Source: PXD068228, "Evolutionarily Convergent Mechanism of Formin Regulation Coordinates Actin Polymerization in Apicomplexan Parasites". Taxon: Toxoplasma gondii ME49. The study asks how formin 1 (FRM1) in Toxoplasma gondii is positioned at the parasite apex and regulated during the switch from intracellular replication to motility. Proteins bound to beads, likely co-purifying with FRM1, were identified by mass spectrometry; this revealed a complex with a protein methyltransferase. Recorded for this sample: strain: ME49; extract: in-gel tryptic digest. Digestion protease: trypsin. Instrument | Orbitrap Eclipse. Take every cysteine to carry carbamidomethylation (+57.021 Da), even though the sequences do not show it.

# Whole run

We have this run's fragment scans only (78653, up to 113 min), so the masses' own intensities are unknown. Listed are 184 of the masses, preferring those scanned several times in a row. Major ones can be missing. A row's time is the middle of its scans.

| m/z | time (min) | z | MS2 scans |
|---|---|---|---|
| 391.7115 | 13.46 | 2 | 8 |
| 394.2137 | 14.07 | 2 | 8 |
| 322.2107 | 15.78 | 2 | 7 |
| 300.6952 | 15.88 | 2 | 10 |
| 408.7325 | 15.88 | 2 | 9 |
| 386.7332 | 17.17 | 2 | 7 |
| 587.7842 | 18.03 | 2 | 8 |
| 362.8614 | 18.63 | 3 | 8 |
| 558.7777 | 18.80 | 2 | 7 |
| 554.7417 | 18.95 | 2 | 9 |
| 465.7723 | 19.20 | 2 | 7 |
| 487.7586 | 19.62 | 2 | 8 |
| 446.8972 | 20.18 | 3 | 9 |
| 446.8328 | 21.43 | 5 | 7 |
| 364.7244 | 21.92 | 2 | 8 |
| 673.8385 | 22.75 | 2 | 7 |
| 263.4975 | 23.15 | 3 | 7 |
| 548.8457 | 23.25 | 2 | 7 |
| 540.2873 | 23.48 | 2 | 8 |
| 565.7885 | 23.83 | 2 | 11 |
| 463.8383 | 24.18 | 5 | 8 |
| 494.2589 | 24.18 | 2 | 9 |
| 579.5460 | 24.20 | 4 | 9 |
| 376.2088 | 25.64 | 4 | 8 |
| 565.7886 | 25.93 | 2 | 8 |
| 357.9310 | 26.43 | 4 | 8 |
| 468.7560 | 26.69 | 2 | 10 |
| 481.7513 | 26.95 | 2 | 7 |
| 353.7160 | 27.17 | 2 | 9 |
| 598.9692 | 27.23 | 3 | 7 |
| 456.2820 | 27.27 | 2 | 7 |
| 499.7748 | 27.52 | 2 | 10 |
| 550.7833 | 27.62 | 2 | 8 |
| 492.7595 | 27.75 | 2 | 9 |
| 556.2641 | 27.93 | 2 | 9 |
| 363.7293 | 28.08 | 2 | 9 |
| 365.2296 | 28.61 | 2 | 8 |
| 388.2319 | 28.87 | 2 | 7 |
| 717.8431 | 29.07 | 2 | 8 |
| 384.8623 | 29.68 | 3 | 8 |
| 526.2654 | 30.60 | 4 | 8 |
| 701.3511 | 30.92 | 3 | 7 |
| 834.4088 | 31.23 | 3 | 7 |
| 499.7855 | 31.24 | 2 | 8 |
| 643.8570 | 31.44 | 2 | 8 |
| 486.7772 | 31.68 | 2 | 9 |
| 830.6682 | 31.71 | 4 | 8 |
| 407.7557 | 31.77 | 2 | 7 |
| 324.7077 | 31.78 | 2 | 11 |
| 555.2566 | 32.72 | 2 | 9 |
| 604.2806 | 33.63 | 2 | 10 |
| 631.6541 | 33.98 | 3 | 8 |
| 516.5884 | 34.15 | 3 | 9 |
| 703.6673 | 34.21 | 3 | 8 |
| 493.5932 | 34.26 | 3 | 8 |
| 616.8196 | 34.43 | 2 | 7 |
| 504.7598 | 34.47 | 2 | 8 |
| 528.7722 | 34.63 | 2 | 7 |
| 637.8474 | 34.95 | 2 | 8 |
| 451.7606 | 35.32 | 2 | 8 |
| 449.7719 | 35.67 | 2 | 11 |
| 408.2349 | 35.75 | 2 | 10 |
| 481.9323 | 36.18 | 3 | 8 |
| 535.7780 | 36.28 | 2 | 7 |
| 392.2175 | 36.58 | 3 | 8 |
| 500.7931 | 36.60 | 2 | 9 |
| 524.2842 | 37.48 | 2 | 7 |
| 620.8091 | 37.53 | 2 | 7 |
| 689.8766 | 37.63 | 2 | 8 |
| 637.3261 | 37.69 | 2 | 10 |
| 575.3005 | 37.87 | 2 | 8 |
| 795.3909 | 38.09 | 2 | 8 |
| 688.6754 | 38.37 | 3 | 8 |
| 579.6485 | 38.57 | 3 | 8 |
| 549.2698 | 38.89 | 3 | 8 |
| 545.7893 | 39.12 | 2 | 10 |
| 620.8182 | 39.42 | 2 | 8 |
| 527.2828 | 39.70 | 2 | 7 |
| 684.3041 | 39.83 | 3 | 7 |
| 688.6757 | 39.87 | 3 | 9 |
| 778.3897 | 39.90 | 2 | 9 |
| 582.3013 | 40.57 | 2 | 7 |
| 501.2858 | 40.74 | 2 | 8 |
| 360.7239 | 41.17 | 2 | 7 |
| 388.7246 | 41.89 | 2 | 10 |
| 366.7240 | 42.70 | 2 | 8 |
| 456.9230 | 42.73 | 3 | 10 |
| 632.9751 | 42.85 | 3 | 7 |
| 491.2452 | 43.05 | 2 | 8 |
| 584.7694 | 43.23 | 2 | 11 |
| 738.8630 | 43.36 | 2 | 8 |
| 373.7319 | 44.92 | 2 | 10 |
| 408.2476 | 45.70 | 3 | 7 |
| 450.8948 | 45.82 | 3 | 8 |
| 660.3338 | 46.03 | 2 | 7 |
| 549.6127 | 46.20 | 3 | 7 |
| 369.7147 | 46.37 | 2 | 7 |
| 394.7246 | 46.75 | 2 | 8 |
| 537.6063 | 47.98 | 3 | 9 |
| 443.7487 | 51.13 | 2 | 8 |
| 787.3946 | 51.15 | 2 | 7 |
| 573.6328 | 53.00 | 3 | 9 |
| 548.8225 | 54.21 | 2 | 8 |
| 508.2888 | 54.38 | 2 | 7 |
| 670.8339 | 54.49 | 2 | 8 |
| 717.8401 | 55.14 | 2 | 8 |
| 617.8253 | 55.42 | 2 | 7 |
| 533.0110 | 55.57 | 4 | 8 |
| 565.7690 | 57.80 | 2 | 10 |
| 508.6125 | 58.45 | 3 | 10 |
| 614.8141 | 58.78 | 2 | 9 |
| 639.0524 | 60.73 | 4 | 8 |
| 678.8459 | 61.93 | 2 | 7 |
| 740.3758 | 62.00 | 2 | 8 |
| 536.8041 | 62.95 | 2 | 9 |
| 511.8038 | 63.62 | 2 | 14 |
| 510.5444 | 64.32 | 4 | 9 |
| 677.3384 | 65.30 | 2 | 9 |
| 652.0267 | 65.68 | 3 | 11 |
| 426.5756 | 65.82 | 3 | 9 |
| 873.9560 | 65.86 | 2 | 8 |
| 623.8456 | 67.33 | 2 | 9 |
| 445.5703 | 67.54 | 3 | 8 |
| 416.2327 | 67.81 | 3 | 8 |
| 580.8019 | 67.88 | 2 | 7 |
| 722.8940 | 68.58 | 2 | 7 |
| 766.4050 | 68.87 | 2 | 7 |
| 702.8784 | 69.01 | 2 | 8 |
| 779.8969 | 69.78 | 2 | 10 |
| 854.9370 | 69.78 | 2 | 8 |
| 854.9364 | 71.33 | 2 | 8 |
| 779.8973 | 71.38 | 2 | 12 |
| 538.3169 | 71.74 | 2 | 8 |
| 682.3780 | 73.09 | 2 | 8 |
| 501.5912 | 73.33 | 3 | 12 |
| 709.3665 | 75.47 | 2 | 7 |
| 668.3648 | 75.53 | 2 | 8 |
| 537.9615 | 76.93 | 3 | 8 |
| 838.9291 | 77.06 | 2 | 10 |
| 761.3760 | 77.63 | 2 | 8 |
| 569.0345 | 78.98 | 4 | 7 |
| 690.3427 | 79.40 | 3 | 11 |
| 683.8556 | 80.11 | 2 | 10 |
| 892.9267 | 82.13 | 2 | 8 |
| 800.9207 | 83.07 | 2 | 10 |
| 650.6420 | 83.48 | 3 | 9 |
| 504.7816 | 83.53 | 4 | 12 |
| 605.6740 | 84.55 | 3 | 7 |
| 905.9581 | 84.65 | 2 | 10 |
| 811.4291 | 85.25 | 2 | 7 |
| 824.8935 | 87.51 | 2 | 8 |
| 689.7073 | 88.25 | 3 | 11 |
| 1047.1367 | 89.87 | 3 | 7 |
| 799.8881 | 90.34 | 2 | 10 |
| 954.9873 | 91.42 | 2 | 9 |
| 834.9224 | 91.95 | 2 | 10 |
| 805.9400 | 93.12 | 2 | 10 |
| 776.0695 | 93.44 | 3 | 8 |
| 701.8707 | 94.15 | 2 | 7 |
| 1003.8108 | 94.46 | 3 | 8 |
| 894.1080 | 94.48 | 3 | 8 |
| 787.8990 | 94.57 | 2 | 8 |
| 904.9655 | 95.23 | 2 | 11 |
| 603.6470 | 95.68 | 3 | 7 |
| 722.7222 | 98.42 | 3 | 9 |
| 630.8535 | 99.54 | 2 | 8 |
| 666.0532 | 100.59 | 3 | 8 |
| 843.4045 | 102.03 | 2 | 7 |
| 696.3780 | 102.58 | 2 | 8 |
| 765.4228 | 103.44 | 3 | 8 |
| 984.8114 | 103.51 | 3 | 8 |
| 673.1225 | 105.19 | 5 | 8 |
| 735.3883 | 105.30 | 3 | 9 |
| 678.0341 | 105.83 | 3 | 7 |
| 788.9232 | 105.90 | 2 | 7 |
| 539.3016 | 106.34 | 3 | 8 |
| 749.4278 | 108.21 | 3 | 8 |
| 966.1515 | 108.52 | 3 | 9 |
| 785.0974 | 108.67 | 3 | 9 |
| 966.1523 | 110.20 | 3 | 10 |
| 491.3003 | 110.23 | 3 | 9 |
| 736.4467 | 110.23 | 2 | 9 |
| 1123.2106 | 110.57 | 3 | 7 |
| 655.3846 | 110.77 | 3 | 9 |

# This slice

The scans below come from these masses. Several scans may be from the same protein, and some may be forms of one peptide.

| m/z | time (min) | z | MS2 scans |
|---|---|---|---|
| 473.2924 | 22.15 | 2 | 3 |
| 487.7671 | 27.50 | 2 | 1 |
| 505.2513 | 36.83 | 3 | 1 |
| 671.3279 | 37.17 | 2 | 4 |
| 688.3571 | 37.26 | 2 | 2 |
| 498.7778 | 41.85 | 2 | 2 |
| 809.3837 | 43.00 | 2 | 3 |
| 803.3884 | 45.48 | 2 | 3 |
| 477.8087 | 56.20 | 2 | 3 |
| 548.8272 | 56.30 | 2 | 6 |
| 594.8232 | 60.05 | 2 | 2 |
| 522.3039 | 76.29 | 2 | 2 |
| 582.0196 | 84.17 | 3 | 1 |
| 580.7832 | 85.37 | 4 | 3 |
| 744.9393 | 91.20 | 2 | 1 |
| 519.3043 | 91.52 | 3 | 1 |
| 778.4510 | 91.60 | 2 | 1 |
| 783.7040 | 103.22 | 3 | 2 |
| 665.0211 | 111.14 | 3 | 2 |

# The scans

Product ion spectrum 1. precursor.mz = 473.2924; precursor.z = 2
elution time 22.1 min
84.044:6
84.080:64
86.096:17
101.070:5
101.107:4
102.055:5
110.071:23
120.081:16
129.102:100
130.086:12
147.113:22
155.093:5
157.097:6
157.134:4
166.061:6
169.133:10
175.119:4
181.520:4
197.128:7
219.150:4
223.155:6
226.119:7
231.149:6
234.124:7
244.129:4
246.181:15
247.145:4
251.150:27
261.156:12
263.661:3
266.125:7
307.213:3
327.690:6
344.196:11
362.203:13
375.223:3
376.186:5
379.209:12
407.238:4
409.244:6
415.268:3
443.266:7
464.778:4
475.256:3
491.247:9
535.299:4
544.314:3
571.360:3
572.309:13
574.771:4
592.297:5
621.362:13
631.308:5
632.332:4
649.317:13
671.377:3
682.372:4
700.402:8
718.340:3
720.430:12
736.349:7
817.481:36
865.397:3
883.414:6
Peak identities: {"129.102": "y1-H2O", "84.080": "imm(K-NH3)", "817.481": "y7", "147.113": "y1", "120.081": "imm(F)", "246.181": "y2", "572.309": "internal PVFVE", "621.362": "y5", "720.430": "y6", "130.086": "y1-NH3", "344.196": "internal PVF", "700.402": "b6", "443.266": "internal PVFV", "409.244": "y7 2+", "84.044": "imm(E-H2O)", "102.055": "imm(E)", "376.186": "internal FVE", "101.107": "a1", "464.778": "precursor-NH3 2+", "475.256": "internal VFVE", "671.377": "internal PVFVEV", "375.223": "y3", "307.213": "b3-H2O", "571.360": "b5"}
Top candidate: KPVFVEVK (0.99)
Protein: ATP-dependent RNA helicase (TGME49_312990, A0A125YGG5)

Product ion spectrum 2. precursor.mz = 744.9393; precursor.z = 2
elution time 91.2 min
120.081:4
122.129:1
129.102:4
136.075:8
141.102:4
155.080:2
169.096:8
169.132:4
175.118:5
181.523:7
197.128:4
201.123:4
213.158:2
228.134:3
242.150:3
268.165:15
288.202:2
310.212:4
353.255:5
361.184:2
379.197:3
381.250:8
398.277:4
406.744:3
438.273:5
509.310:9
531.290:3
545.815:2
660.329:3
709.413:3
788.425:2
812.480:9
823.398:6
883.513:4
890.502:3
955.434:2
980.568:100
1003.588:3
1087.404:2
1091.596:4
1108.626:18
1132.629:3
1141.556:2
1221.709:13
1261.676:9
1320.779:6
Peak identities: {"980.568": "y8", "1108.626": "y9", "268.165": "b3", "1221.709": "y10", "509.310": "b5", "812.480": "y6", "169.096": "b2", "381.250": "b4", "1320.779": "y11", "175.118": "y1", "353.255": "a4", "438.273": "internal PVLQ", "169.132": "internal PV-CO", "197.128": "internal PV", "310.212": "internal PVL", "1091.596": "y9-NH3", "883.513": "y7", "141.102": "a2", "406.744": "y6 2+", "242.150": "internal LQ", "709.413": "y12 2+", "288.202": "y2", "213.158": "internal VL"}
Top candidate: APVLQPAPWLQLR (0.99)
Protein: Transmembrane protein (TGME49_209170, A0A125YYQ0)

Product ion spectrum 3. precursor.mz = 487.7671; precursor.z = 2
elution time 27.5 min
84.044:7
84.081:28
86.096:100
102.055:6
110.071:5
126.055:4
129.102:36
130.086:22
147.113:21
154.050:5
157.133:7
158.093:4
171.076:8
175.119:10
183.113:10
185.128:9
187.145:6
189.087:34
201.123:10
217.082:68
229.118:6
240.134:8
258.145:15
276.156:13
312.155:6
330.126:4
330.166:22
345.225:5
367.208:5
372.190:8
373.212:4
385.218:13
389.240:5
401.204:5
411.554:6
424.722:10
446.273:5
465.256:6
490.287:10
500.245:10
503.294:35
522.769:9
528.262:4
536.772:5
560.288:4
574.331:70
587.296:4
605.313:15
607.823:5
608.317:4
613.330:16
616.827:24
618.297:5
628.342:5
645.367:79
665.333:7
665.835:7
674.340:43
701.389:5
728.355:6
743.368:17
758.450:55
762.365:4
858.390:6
Peak identities: {"86.096": "imm(L/I)", "645.367": "y7", "574.331": "y6", "217.082": "b2", "758.450": "y8", "503.294": "y5", "189.087": "a2", "330.166": "b3", "175.119": "y1", "185.128": "internal LA", "157.133": "internal LA-CO", "84.044": "imm(E-H2O)", "312.155": "b3-H2O", "102.055": "imm(E)", "628.342": "y7-NH3", "345.225": "y3", "401.204": "b4", "446.273": "y4", "158.093": "y1-NH3"}
Top candidate: SELAAGTGLR (0.99)
Protein: Transmembrane protein (TGME49_209170, A0A125YYQ0)

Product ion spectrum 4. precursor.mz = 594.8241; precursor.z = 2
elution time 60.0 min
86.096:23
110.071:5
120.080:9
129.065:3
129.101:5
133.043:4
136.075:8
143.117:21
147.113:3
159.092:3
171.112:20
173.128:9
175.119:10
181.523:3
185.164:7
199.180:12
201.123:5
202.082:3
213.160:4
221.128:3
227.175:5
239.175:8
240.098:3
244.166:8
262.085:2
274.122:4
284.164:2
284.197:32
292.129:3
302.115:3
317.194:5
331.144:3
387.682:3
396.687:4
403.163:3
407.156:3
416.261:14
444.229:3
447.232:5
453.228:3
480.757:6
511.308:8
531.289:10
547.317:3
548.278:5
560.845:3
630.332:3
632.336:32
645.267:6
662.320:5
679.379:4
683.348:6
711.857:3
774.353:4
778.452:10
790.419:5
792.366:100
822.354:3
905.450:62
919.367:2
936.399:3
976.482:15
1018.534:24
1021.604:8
Peak identities: {"792.366": "y7", "905.450": "y8", "632.336": "y6", "284.197": "b3", "1018.534": "y9", "86.096": "imm(L/I)", "143.117": "a2", "171.112": "b2", "416.261": "y4", "199.180": "internal IL-CO", "531.289": "y5", "175.119": "y1", "317.194": "y3", "227.175": "internal IL", "396.687": "y7 2+", "274.122": "internal LC", "133.043": "imm(C(cam))", "774.353": "y7-H2O", "453.228": "y8 2+", "387.682": "y7-H2O 2+", "262.085": "internal CT"}
Top candidate: GILLCTDVAAR (0.99)
Protein: ATP-dependent RNA helicase (TGME49_312990, A0A125YGG5)

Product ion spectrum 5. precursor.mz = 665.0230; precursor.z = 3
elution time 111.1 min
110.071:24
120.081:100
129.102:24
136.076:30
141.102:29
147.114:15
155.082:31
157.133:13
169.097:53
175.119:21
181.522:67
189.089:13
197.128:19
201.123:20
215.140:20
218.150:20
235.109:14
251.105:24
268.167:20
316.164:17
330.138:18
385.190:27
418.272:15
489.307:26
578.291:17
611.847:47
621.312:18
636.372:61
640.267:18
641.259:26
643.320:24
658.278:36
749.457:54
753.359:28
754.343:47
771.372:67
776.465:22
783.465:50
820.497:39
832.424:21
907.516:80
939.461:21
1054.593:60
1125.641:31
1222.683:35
Peak identities: {"120.081": "imm(F)", "907.516": "y9", "771.372": "b7", "636.372": "y6", "1054.593": "y10", "749.457": "y7", "169.097": "internal PA", "611.847": "y12 2+", "754.343": "b7-NH3", "820.497": "y8", "658.278": "b6", "1222.683": "y12", "1125.641": "y11", "141.102": "internal PA-CO", "753.359": "b7-H2O", "489.307": "y5", "641.259": "b6-NH3", "129.102": "y1-H2O", "939.461": "b9", "201.123": "y2-NH3", "218.150": "y2", "330.138": "b3", "640.267": "b6-H2O", "316.164": "internal PAF", "418.272": "y4", "147.114": "y1", "235.109": "internal FS"}
Top candidate: QNSQEALPAFSALFATVAK (0.90)
Protein: Transmembrane protein (TGME49_209170, A0A125YYQ0)

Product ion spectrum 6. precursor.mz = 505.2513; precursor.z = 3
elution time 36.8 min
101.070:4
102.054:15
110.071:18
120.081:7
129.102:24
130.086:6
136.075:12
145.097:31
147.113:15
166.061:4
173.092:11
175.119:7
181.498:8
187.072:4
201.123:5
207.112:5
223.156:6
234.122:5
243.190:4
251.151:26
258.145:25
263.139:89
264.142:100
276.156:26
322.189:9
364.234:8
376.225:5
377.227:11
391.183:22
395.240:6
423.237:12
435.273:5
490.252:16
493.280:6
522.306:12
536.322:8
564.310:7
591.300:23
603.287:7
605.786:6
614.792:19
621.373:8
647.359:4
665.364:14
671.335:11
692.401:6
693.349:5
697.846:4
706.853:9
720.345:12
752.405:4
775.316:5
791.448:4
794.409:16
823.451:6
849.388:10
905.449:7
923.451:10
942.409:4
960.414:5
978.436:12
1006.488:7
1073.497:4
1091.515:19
Peak identities: {"145.097": "a2", "251.151": "internal LH", "276.156": "y2", "258.145": "y2-H2O", "129.102": "y1-H2O", "591.300": "y5", "391.183": "y3", "614.792": "y10 2+", "1091.515": "y9", "110.071": "imm(H)", "490.252": "y4", "794.409": "b7", "102.054": "imm(E)", "147.113": "y1", "665.364": "b6", "720.345": "y6", "423.237": "b4", "978.436": "y8", "173.092": "b2", "671.335": "y11 2+", "923.451": "b8", "849.388": "y7", "706.853": "y12 2+", "322.189": "internal ALH", "536.322": "b5", "364.234": "internal LHL", "905.449": "b8-H2O", "1006.488": "b9-H2O", "130.086": "y1-NH3", "605.786": "y10-H2O 2+", "223.156": "internal LH-CO", "493.280": "internal LHLE", "395.240": "a4", "960.414": "y8-H2O", "201.123": "internal TV", "435.273": "internal ALHL", "1073.497": "y9-H2O", "697.846": "y12-H2O 2+", "647.359": "b6-H2O"}
Top candidate: TALHLEEETVDEK (0.99)
Protein: Transmembrane protein (TGME49_209170, A0A125YYQ0)

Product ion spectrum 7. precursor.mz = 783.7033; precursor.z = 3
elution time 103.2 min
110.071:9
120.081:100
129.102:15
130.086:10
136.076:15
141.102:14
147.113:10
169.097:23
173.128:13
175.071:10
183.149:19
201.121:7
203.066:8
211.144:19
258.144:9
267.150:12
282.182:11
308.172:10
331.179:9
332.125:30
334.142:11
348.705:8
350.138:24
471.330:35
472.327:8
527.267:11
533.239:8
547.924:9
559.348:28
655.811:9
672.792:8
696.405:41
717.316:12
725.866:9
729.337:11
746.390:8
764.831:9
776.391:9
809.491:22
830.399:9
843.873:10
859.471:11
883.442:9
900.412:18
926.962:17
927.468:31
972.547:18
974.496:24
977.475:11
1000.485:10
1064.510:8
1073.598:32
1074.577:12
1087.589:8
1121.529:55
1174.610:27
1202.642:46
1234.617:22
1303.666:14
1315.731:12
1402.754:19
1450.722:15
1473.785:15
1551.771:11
Peak identities: {"120.081": "imm(F)", "471.330": "y4", "927.468": "y16 2+ isotope", "332.125": "b3-H2O", "1174.610": "y10", "350.138": "b3", "974.496": "y8", "926.962": "y16 2+", "129.102": "y1-H2O", "1450.722": "y12", "1303.666": "y11", "1551.771": "y13", "859.471": "y7", "175.071": "a2", "1000.485": "y17 2+", "147.113": "y1", "130.086": "y1-NH3", "883.442": "y15 2+", "725.866": "y12 2+", "776.391": "y13 2+", "1087.589": "y9", "203.066": "b2", "746.390": "y6"}
Top candidate: DSFFSDVTFESLDICDPVKK (0.99)
Protein: ATP-dependent RNA helicase (TGME49_312990, A0A125YGG5)
Likely co-fragmented peptide: LPAMGGIPHDTYGM[Oxidation]TTASIETYIHGILEK, charge 4, m/z 783.89; its peaks: b2 211.144, b3 282.182, b6 527.267, y5 559.348, y6 696.405, y7 809.491, y8 972.547, y9 1073.598, y10 1202.642, y11 1315.731, y12 1402.754

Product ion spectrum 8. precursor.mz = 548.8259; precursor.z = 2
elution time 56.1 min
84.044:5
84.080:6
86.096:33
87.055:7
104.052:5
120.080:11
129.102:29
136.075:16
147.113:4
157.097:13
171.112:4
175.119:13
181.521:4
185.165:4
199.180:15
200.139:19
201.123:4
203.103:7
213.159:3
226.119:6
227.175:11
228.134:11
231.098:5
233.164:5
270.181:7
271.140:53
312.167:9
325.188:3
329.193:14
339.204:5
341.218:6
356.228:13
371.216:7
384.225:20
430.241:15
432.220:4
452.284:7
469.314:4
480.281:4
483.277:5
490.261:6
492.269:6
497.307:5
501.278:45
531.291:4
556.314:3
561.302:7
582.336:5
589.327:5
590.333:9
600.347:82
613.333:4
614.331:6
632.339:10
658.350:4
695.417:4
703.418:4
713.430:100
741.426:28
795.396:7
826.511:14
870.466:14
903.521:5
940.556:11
Peak identities: {"713.430": "y7", "600.347": "y6", "271.140": "b3", "501.278": "y5", "86.096": "imm(L/I)", "129.102": "a2", "384.225": "b4", "200.139": "internal NI-CO", "430.241": "y4", "199.180": "internal IL-CO", "826.511": "y8", "329.193": "y3", "157.097": "b2", "175.119": "y1", "356.228": "a4", "227.175": "internal IL", "940.556": "y9", "228.134": "internal NI", "312.167": "y3-NH3", "87.055": "imm(N)", "341.218": "internal NIL", "497.307": "b5", "582.336": "y6-H2O", "171.112": "internal VA", "469.314": "a5", "185.165": "internal LV-CO", "695.417": "y7-H2O", "480.281": "b5-NH3", "213.159": "internal LV"}
Top candidate: GVNILVATPGR (0.99)
Protein: ATP-dependent RNA helicase (TGME49_312990, A0A125YGG5)

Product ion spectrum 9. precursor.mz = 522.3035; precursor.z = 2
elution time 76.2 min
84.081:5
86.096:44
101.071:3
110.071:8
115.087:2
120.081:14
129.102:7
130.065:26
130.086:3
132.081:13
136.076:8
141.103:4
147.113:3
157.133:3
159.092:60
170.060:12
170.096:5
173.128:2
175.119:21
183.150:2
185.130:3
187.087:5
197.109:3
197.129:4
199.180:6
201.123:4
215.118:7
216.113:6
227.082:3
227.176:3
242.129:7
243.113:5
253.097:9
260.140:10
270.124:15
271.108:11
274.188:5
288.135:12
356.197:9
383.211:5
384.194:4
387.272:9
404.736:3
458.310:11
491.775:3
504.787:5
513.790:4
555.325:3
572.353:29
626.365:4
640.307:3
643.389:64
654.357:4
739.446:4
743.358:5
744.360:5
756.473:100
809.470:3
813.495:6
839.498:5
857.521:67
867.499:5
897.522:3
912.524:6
Peak identities: {"756.473": "y7", "857.521": "y8", "643.389": "y6", "159.092": "imm(W)", "86.096": "imm(L/I)", "572.353": "y5", "175.119": "y1", "270.124": "b2-H2O", "288.135": "b2", "458.310": "y4", "260.140": "a2", "387.272": "y3", "383.211": "b3-H2O", "274.188": "y2", "513.790": "precursor-NH3 2+", "626.365": "y6-NH3", "739.446": "y7-NH3", "157.133": "internal LA-CO", "185.130": "internal LA", "640.307": "b6-NH3", "555.325": "y5-NH3"}
Top candidate: WTLANALVR (0.99)
Protein: Transmembrane protein (TGME49_209170, A0A125YYQ0)

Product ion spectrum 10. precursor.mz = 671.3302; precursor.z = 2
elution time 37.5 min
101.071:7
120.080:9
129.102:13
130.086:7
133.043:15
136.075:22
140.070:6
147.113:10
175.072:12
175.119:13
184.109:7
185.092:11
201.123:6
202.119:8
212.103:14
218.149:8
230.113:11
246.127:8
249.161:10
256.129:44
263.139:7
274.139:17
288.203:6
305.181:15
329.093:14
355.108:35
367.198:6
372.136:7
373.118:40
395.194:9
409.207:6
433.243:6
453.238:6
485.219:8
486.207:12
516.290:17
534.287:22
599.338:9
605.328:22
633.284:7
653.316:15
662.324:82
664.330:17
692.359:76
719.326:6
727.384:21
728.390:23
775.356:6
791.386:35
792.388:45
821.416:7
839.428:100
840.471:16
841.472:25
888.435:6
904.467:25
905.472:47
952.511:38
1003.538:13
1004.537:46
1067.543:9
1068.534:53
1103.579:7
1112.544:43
Peak identities: {"839.428": "y8", "662.324": "precursor-H2O 2+", "692.359": "y7", "1112.544": "y10", "373.118": "b3-NH3", "952.511": "y9", "605.328": "y6", "534.287": "y5", "133.043": "imm(C(cam))", "305.181": "y3", "212.103": "b2-H2O", "129.102": "y1-H2O", "486.207": "b4-NH3", "230.113": "b2", "147.113": "y1", "120.080": "imm(F)", "485.219": "b4-H2O", "202.119": "a2", "218.149": "y2", "130.086": "y1-NH3", "101.071": "a1", "372.136": "b3-H2O", "821.416": "y8-H2O", "201.123": "y2-NH3", "433.243": "y4", "719.326": "b6-H2O"}
Top candidate: QTCLFSATQSAK (0.99)
Protein: ATP-dependent RNA helicase (TGME49_312990, A0A125YGG5)

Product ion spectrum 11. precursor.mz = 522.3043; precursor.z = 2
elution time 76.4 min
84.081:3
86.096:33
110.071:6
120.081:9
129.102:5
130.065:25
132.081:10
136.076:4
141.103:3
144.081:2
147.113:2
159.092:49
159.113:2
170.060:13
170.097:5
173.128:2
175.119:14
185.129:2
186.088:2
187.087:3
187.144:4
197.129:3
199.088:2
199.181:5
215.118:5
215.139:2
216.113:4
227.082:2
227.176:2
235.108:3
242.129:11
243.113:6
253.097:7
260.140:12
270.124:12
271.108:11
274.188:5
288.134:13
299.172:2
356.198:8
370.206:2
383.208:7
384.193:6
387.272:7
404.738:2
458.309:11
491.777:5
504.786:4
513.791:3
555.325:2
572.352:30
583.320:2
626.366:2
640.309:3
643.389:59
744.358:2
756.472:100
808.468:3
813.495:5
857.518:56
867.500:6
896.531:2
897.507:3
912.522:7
The same precursor as scan 9 and at about the same time. The peaks in common include that scan's y1, y2, y3, y4, y5, y6, y7 and y8.
Peak identities: {"756.472": "y7", "643.389": "y6", "857.518": "y8", "159.092": "imm(W)", "86.096": "imm(L/I)", "572.352": "y5", "175.119": "y1", "288.134": "b2", "270.124": "b2-H2O", "260.140": "a2", "458.309": "y4", "387.272": "y3", "383.208": "b3-H2O", "274.188": "y2", "187.144": "internal TL-CO", "640.309": "b6-NH3", "513.791": "precursor-NH3 2+", "197.129": "internal TL-H2O", "555.325": "y5-NH3", "370.206": "internal LANA", "185.129": "internal LA", "215.139": "internal TL", "299.172": "internal LAN", "626.366": "y6-NH3", "186.088": "internal AN"}
Top candidate: WTLANALVR (0.99)
Protein: Transmembrane protein (TGME49_209170, A0A125YYQ0)

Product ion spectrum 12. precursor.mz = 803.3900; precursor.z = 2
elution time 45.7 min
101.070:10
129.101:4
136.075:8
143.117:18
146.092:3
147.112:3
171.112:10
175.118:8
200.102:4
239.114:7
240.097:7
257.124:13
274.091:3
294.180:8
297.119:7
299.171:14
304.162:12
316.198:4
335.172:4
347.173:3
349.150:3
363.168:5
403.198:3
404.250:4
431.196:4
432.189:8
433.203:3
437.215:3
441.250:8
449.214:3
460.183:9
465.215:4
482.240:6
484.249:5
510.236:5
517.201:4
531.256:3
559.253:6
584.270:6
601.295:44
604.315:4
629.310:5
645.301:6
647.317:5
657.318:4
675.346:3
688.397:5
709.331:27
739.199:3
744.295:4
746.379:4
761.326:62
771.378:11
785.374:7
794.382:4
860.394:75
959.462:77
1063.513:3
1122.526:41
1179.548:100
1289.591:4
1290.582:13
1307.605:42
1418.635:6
Peak identities: {"1179.548": "y10", "959.462": "y8", "860.394": "y7", "761.326": "y6", "601.295": "y5", "1307.605": "y11", "1122.526": "y9", "709.331": "y12-H2O 2+", "143.117": "a2", "299.171": "b3", "1290.582": "y11-NH3", "257.124": "internal QQ", "304.162": "y2", "171.112": "b2", "101.070": "imm(Q)", "136.075": "imm(Y)", "175.118": "y1", "584.270": "y5-NH3", "1418.635": "y12-NH3", "645.301": "y11-H2O 2+", "629.310": "b6-H2O", "484.249": "b5", "647.317": "b6", "1289.591": "y11-H2O", "746.379": "b7", "744.295": "y6-NH3", "794.382": "precursor-H2O 2+", "349.150": "internal QGY", "433.203": "y3"}
Top candidate: GIQQGYVVCPAEER (0.99)
Protein: ATP-dependent RNA helicase (TGME49_312990, A0A125YGG5)

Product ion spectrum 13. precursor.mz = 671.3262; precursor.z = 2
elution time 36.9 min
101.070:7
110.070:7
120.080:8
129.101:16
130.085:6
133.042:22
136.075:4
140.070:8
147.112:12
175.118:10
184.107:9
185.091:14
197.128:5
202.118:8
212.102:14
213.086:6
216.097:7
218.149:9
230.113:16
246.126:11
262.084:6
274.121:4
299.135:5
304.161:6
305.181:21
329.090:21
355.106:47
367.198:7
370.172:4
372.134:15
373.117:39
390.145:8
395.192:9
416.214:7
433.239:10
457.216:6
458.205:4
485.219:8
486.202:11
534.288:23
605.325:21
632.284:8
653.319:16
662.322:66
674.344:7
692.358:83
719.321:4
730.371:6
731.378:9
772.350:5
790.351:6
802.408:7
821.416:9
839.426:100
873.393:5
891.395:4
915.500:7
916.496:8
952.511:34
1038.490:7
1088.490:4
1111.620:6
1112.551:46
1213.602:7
The same precursor as scan 10. Recurring here: that scan's y3, y4, y5, y6, y7, y8, y9 and y10.
Peak identities: {"839.426": "y8", "692.358": "y7", "662.322": "precursor-H2O 2+", "1112.551": "y10", "373.117": "b3-NH3", "952.511": "y9", "534.288": "y5", "133.042": "imm(C(cam))", "305.181": "y3", "605.325": "y6", "129.101": "y1-H2O", "230.113": "b2", "372.134": "b3-H2O", "212.102": "b2-H2O", "147.112": "y1", "486.202": "b4-NH3", "246.126": "internal CL-CO", "433.239": "y4", "821.416": "y8-H2O", "218.149": "y2", "485.219": "b4-H2O", "390.145": "b3", "120.080": "imm(F)", "202.118": "a2", "632.284": "b5-H2O", "101.070": "a1", "1213.602": "y11", "674.344": "y7-H2O", "416.214": "y4-NH3", "216.097": "internal QS", "262.084": "internal TC", "130.085": "y1-NH3", "213.086": "b2-NH3", "790.351": "b7-H2O", "274.121": "internal CL", "891.395": "b8-H2O", "719.321": "b6-H2O"}
Top candidate: QTCLFSATQSAK (0.99)
Protein: ATP-dependent RNA helicase (TGME49_312990, A0A125YGG5)

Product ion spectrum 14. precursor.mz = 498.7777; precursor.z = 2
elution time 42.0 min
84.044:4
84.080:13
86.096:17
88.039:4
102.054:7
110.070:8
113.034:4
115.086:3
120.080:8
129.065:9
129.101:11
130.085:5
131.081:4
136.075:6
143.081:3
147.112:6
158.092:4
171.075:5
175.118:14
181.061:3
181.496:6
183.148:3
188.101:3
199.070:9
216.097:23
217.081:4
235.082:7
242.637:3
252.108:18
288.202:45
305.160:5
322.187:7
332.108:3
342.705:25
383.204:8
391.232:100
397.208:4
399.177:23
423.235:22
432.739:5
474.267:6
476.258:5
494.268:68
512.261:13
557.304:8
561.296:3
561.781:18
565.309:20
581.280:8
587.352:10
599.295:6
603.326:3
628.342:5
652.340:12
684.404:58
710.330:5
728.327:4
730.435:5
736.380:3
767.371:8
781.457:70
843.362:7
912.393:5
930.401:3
Peak identities: {"391.232": "y7 2+", "781.457": "y7", "684.404": "y6", "288.202": "y2", "342.705": "y6 2+", "216.097": "b2", "86.096": "imm(L/I)", "175.118": "y1", "587.352": "y5", "199.070": "b2-NH3", "474.267": "y4", "158.092": "y1-NH3", "397.208": "internal PLAD", "88.039": "imm(D)", "188.101": "a2"}
Top candidate: TNPPLADLR (0.99)
Protein: Transmembrane protein (TGME49_209170, A0A125YYQ0)
Likely co-fragmented peptide: NHFISEDSAATFR, charge 3, m/z 498.90; its peaks: b2 252.108, y2 322.187, b3 399.177, y3 423.235, y4 494.268, b4 512.261, y5 565.309, b5 599.295, y6 652.340, y7 767.371, b7 843.362, b8 930.401

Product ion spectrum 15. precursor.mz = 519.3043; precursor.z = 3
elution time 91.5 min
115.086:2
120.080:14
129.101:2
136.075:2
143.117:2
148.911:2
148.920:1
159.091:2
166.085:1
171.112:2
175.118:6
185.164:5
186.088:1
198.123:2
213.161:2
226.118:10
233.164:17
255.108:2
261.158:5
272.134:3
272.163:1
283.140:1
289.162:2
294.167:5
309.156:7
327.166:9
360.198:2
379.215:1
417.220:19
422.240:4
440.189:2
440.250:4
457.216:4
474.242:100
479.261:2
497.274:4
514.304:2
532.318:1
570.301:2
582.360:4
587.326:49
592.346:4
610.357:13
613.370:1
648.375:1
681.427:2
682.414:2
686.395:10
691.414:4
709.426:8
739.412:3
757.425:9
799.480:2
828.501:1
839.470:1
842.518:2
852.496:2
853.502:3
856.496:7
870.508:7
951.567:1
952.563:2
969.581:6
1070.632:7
Peak identities: {"474.242": "y5", "417.220": "y4", "233.164": "a2", "120.080": "imm(F)", "610.357": "internal PQTLGL", "686.395": "y7", "226.118": "internal PQ", "757.425": "b7", "327.166": "internal PQT", "856.496": "y9", "870.508": "b8", "309.156": "internal PQT-H2O", "1070.632": "y11", "175.118": "y1", "969.581": "b9", "294.167": "y6 2+", "261.158": "b2", "185.164": "internal LV-CO", "497.274": "internal PQTLG", "457.216": "y5-NH3", "440.250": "internal LPQT", "739.412": "b7-H2O", "853.502": "b8-H2O isotope", "272.134": "y2-NH3", "852.496": "b8-H2O", "842.518": "a8", "171.112": "internal LG", "198.123": "internal PQ-CO", "360.198": "y3", "952.563": "b9-H2O isotope", "143.117": "internal LG-CO", "213.161": "internal LV", "289.162": "y2", "799.480": "y8", "951.567": "b9-H2O", "839.470": "y9-NH3", "186.088": "internal AN", "648.375": "y13 2+"}
Top candidate: FLPQTLGLVIGGANR (0.99)
Protein: ATP-dependent RNA helicase (TGME49_312990, A0A125YGG5)

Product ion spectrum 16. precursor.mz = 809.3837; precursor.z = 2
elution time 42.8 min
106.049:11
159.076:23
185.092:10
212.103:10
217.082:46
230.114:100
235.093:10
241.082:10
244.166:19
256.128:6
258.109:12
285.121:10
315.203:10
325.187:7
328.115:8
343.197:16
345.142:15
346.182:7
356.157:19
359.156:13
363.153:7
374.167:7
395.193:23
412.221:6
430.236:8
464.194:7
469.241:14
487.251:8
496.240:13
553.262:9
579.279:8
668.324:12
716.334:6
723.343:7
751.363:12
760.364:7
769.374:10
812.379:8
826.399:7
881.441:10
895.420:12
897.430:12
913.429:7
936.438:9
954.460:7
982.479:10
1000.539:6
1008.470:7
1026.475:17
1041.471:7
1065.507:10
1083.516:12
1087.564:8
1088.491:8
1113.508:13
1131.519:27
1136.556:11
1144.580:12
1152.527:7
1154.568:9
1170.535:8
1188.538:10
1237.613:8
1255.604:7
Peak identities: {"230.114": "b3", "217.082": "y2-H2O", "1131.519": "y11", "395.193": "internal PPAE", "159.076": "b2", "343.197": "b4", "345.142": "y3-H2O", "469.241": "b6-H2O", "1113.508": "y11-H2O", "496.240": "internal PPAET", "359.156": "internal TQE", "258.109": "internal QE", "1083.516": "b12", "106.049": "y1", "1136.556": "b13-H2O", "235.093": "y2", "315.203": "a4", "212.103": "b3-H2O", "881.441": "b10", "1188.538": "y12", "982.479": "b11", "1065.507": "b12-H2O", "1154.568": "b13", "430.236": "b5", "1170.535": "y12-H2O", "487.251": "b6", "1237.613": "b14-H2O", "325.187": "b4-H2O", "363.153": "y3", "1255.604": "b14", "464.194": "y4", "412.221": "b5-H2O"}
Top candidate: SAALSGPPAETTATQES (0.99)
Protein: Transmembrane protein (TGME49_209170, A0A125YYQ0)

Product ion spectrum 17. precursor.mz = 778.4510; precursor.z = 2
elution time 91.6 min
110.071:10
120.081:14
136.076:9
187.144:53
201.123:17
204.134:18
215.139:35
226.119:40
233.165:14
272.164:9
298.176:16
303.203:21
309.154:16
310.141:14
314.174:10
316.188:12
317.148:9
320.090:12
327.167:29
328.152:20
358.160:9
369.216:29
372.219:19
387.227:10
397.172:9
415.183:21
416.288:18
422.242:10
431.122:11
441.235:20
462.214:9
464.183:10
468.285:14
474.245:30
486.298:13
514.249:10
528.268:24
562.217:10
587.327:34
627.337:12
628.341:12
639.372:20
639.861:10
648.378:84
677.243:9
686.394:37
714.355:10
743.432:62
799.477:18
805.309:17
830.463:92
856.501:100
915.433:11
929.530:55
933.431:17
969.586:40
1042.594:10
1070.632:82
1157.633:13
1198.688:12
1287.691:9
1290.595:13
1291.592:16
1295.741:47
Same neutral mass as scan 15, at another charge and at about the same time. The peaks in common include that scan's b9, y5, y7, y8, y9, y11 and y13 2+.
Peak identities: {"856.501": "y9", "648.378": "y13 2+", "1070.632": "y11", "1295.741": "y13", "969.586": "b9", "686.394": "y7", "587.327": "b5", "474.245": "y5", "327.167": "internal PQT", "639.372": "y13-H2O 2+", "799.477": "y8", "309.154": "internal PQT-H2O", "120.081": "imm(F)", "233.165": "a2", "1198.688": "y12", "639.861": "y13-NH3 2+"}
Top candidate: FLPQTLGLVIGGANR (0.99)
Protein: ATP-dependent RNA helicase (TGME49_312990, A0A125YGG5)
Likely co-fragmented peptide: TLTAVQDGM[Oxidation]LEDIVSPTEIVGK, charge 3, m/z 778.07; its peaks: y2 204.134, b2 215.139, y3 303.203, b3 316.188, b4 387.227, y4 416.288, y7 743.432, y8 830.463, y9 929.530, b9 933.431, b12 1290.595

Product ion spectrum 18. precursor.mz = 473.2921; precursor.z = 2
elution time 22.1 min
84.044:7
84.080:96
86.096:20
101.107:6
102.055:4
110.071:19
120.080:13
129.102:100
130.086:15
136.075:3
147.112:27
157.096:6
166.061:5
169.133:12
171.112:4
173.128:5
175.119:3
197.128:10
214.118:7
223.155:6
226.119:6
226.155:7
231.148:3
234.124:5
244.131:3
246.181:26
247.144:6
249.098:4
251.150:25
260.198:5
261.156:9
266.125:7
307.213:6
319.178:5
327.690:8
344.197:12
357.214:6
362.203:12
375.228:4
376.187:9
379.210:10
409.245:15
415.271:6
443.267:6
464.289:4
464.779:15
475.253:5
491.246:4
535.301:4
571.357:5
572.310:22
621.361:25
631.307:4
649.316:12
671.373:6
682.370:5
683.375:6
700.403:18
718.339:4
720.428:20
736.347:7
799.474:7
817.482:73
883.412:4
Same precursor as scan 1 and at about the same time. Shared peaks include that scan's b5, b6, y1, y2, y5, y6, y7 and y7 2+.
Peak identities: {"129.102": "y1-H2O", "84.080": "imm(K-NH3)", "817.482": "y7", "147.112": "y1", "246.181": "y2", "621.361": "y5", "572.310": "internal PVFVE", "720.428": "y6", "700.403": "b6", "130.086": "y1-NH3", "409.245": "y7 2+", "464.779": "precursor-NH3 2+", "120.080": "imm(F)", "344.197": "internal PVF", "376.187": "internal FVE", "799.474": "b7", "226.155": "b2", "84.044": "imm(E-H2O)", "307.213": "b3-H2O", "683.375": "b6-NH3", "357.214": "y3-H2O", "101.107": "a1", "671.373": "internal PVFVEV", "443.267": "internal PVFV", "571.357": "b5", "475.253": "internal VFVE", "464.289": "precursor-H2O 2+", "102.055": "imm(E)"}
Top candidate: KPVFVEVK (0.99)
Protein: ATP-dependent RNA helicase (TGME49_312990, A0A125YGG5)

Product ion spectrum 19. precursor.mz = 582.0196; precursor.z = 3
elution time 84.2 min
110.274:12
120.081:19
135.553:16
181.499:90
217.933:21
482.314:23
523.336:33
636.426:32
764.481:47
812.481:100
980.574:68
Relative to scan 2, the neutral mass is about 255.17 Da heavier. Shared peaks include that scan's y6 and y8. Shifted by that mass: scan 2's b3 to 523.336 (b5 here), b4 to 636.426 (b6 here), b5 to 764.481 (b7 here).
Peak identities: {"812.481": "y6", "980.574": "y8", "764.481": "b7", "523.336": "b5", "636.426": "b6", "120.081": "b2-NH3 2+"}
Top candidate: VRAPVLQPAPWLQLR (0.90)
Protein: Transmembrane protein (TGME49_209170, A0A125YYQ0)

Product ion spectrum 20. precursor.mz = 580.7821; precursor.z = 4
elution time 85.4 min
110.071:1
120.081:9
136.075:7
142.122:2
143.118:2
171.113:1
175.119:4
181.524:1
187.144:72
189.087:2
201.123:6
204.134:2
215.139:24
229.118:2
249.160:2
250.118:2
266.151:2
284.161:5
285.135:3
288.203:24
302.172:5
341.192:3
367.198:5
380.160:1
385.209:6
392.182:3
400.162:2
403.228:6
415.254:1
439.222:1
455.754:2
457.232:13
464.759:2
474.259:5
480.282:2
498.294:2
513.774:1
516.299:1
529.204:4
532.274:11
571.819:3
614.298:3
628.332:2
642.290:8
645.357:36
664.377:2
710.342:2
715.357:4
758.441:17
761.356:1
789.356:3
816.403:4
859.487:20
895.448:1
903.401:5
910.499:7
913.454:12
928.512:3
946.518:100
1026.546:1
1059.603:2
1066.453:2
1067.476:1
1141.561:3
Peak identities: {"457.232": "y8 2+", "913.454": "y8", "120.081": "imm(F)", "642.290": "b5", "136.075": "imm(Y)", "903.401": "b7", "715.357": "y6", "816.403": "y7", "529.204": "b4", "789.356": "b6", "341.192": "y3", "614.298": "a5", "1141.561": "y10", "285.135": "b2", "204.134": "y2", "1066.453": "b8", "400.162": "b3", "513.774": "y9 2+", "1026.546": "y9", "110.071": "imm(H)", "761.356": "a6", "895.448": "y8-H2O"}
Top candidate: FHDELFNYIDLPTTCIHGK (0.99)
Protein: ATP-dependent RNA helicase (TGME49_312990, A0A125YGG5)
Likely co-fragmented peptide: TLSTILEDLR, charge 2, m/z 580.83; its peaks: y1 175.119, b2 215.139, y2 288.203, b3 302.172, y3 403.228, b5 516.299, y4 532.274, y5 645.357, y6 758.441, y7 859.487, y8 946.518, y9 1059.603

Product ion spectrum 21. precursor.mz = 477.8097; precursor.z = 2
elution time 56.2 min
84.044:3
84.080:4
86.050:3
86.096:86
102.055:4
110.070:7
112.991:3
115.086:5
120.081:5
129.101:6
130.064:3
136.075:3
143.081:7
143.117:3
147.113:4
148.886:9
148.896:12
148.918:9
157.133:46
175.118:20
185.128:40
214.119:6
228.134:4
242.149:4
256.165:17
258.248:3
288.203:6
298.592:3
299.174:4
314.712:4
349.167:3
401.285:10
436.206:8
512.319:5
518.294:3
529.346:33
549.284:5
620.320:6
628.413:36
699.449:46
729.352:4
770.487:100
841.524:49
Peak identities: {"770.487": "y7", "86.096": "imm(L/I)", "841.524": "y8", "699.449": "y6", "157.133": "a2", "185.128": "b2", "628.413": "y5", "529.346": "y4", "175.118": "y1", "256.165": "b3", "401.285": "y3", "143.081": "internal AA", "214.119": "internal AAA", "288.203": "y2", "512.319": "y4-NH3", "115.086": "internal AA-CO", "228.134": "internal VQ", "242.149": "internal QI", "314.712": "y5 2+", "84.044": "imm(Q-NH3)"}
Top candidate: LAAAVQILR (0.99)
Protein: Transmembrane protein (TGME49_209170, A0A125YYQ0)

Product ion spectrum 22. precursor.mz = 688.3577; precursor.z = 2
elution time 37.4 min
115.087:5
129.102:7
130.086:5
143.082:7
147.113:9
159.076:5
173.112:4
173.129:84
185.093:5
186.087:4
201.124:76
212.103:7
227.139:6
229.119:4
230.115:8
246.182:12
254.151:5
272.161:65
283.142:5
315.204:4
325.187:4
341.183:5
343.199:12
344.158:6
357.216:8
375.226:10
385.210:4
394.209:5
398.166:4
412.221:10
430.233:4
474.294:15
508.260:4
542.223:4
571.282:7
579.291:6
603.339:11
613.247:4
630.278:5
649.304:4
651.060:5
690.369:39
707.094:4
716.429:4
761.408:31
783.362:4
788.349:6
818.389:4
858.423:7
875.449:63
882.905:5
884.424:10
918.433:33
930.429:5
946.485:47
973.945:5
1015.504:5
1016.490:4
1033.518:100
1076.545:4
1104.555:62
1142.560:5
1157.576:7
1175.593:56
Peak identities: {"1033.518": "y10", "173.129": "a2", "201.124": "b2", "272.161": "b3", "875.449": "y8", "1104.555": "y11", "1175.593": "y12", "946.485": "y9", "690.369": "y6", "761.408": "y7", "474.294": "y4", "246.182": "y2", "343.199": "b4", "603.339": "y5", "375.226": "y3", "412.221": "b5-H2O", "147.113": "y1", "230.115": "internal AAS", "357.216": "y3-H2O", "143.082": "internal AA", "212.103": "internal AAS-H2O", "129.102": "y1-H2O", "1157.576": "y12-H2O", "858.423": "y8-NH3", "344.158": "internal ASAN", "579.291": "y12-H2O 2+", "115.087": "internal AA-CO", "159.076": "internal AS", "1015.504": "y10-H2O", "130.086": "y1-NH3", "254.151": "b3-H2O", "508.260": "y10-H2O 2+", "229.119": "internal EV", "325.187": "b4-H2O", "1016.490": "y10-NH3", "315.204": "a4", "186.087": "internal AN", "430.233": "b5"}
Top candidate: SLAASANASEVEVK (0.99)
Protein: ATP-dependent RNA helicase (TGME49_312990, A0A125YGG5)

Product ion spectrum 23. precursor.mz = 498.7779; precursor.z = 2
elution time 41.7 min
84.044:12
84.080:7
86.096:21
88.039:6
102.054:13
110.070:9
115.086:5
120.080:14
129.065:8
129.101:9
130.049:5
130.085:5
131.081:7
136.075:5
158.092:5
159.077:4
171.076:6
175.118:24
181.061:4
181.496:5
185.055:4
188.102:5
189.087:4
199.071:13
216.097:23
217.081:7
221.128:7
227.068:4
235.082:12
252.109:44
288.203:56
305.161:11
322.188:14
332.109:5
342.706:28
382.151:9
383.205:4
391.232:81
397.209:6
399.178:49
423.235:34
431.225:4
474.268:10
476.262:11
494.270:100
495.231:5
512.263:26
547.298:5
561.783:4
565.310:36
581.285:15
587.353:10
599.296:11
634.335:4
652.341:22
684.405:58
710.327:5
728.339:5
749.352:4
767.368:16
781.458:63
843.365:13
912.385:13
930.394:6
Same precursor as scan 14 and at about the same time. Shared peaks include scan 14's y1, y2, y4, y5, y6, y6 2+, y7 and y7 2+.
Peak identities: {"391.232": "y7 2+", "781.458": "y7", "684.405": "y6", "288.203": "y2", "342.706": "y6 2+", "175.118": "y1", "216.097": "b2", "86.096": "imm(L/I)", "199.071": "b2-NH3", "587.353": "y5", "474.268": "y4", "397.209": "internal PLAD", "88.039": "imm(D)", "188.102": "a2", "158.092": "y1-NH3"}
Top candidate: TNPPLADLR (0.99)
Protein: Transmembrane protein (TGME49_209170, A0A125YYQ0)
Likely co-fragmented peptide: NHFISEDSAATFR, charge 3, m/z 498.90; its peaks: b2 252.109, y2 322.188, b3 399.178, y3 423.235, y4 494.270, b4 512.263, y5 565.310, b5 599.296, y6 652.341, b6 728.339, y7 767.368, b7 843.365, b8 930.394

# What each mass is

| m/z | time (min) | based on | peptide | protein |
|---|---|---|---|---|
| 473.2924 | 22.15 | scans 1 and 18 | KPVFVEVK | ATP-dependent RNA helicase (A0A125YGG5) |
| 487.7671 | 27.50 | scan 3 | SELAAGTGLR | Transmembrane protein (A0A125YYQ0) |
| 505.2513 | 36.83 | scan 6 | TALHLEEETVDEK | Transmembrane protein (A0A125YYQ0) |
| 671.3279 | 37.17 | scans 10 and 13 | QTCLFSATQSAK | ATP-dependent RNA helicase (A0A125YGG5) |
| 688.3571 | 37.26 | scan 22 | SLAASANASEVEVK | ATP-dependent RNA helicase (A0A125YGG5) |
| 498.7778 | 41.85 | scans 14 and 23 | TNPPLADLR | Transmembrane protein (A0A125YYQ0) |
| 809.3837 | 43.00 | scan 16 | SAALSGPPAETTATQES | Transmembrane protein (A0A125YYQ0) |
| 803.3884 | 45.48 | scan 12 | GIQQGYVVCPAEER | ATP-dependent RNA helicase (A0A125YGG5) |
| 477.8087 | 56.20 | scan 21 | LAAAVQILR | Transmembrane protein (A0A125YYQ0) |
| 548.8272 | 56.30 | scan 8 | GVNILVATPGR | ATP-dependent RNA helicase (A0A125YGG5) |
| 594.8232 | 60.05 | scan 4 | GILLCTDVAAR | ATP-dependent RNA helicase (A0A125YGG5) |
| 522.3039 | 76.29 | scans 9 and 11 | WTLANALVR | Transmembrane protein (A0A125YYQ0) |
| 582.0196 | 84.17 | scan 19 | VRAPVLQPAPWLQLR | Transmembrane protein (A0A125YYQ0) |
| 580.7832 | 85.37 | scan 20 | FHDELFNYIDLPTTCIHGK | ATP-dependent RNA helicase (A0A125YGG5) |
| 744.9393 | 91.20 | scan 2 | APVLQPAPWLQLR | Transmembrane protein (A0A125YYQ0) |
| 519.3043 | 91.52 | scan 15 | FLPQTLGLVIGGANR | ATP-dependent RNA helicase (A0A125YGG5) |
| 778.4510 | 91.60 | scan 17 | FLPQTLGLVIGGANR | ATP-dependent RNA helicase (A0A125YGG5) |
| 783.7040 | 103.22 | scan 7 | DSFFSDVTFESLDICDPVKK | ATP-dependent RNA helicase (A0A125YGG5) |
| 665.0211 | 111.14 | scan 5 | QNSQEALPAFSALFATVAK | Transmembrane protein (A0A125YYQ0) |

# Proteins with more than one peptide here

- Scans 1, 4, 7, 8, 10, 12, 13, 15, 17, 18, 20 and 22: 9 peptides of ATP-dependent RNA helicase (TGME49_312990, A0A125YGG5). These scans cover residues 8-21, 79-98, 183-197, 207-217, 265-276, 287-294, 302-315, 343-361 and 380-390 of its 569 residues.
- Scans 2, 3, 5, 6, 9, 11, 14, 16, 19, 21 and 23: 9 peptides of Transmembrane protein (TGME49_209170, A0A125YYQ0). These scans cover residues 61-70, 113-121, 150-164, 210-218, 229-247, 286-307 and 400-416 of its 416 residues.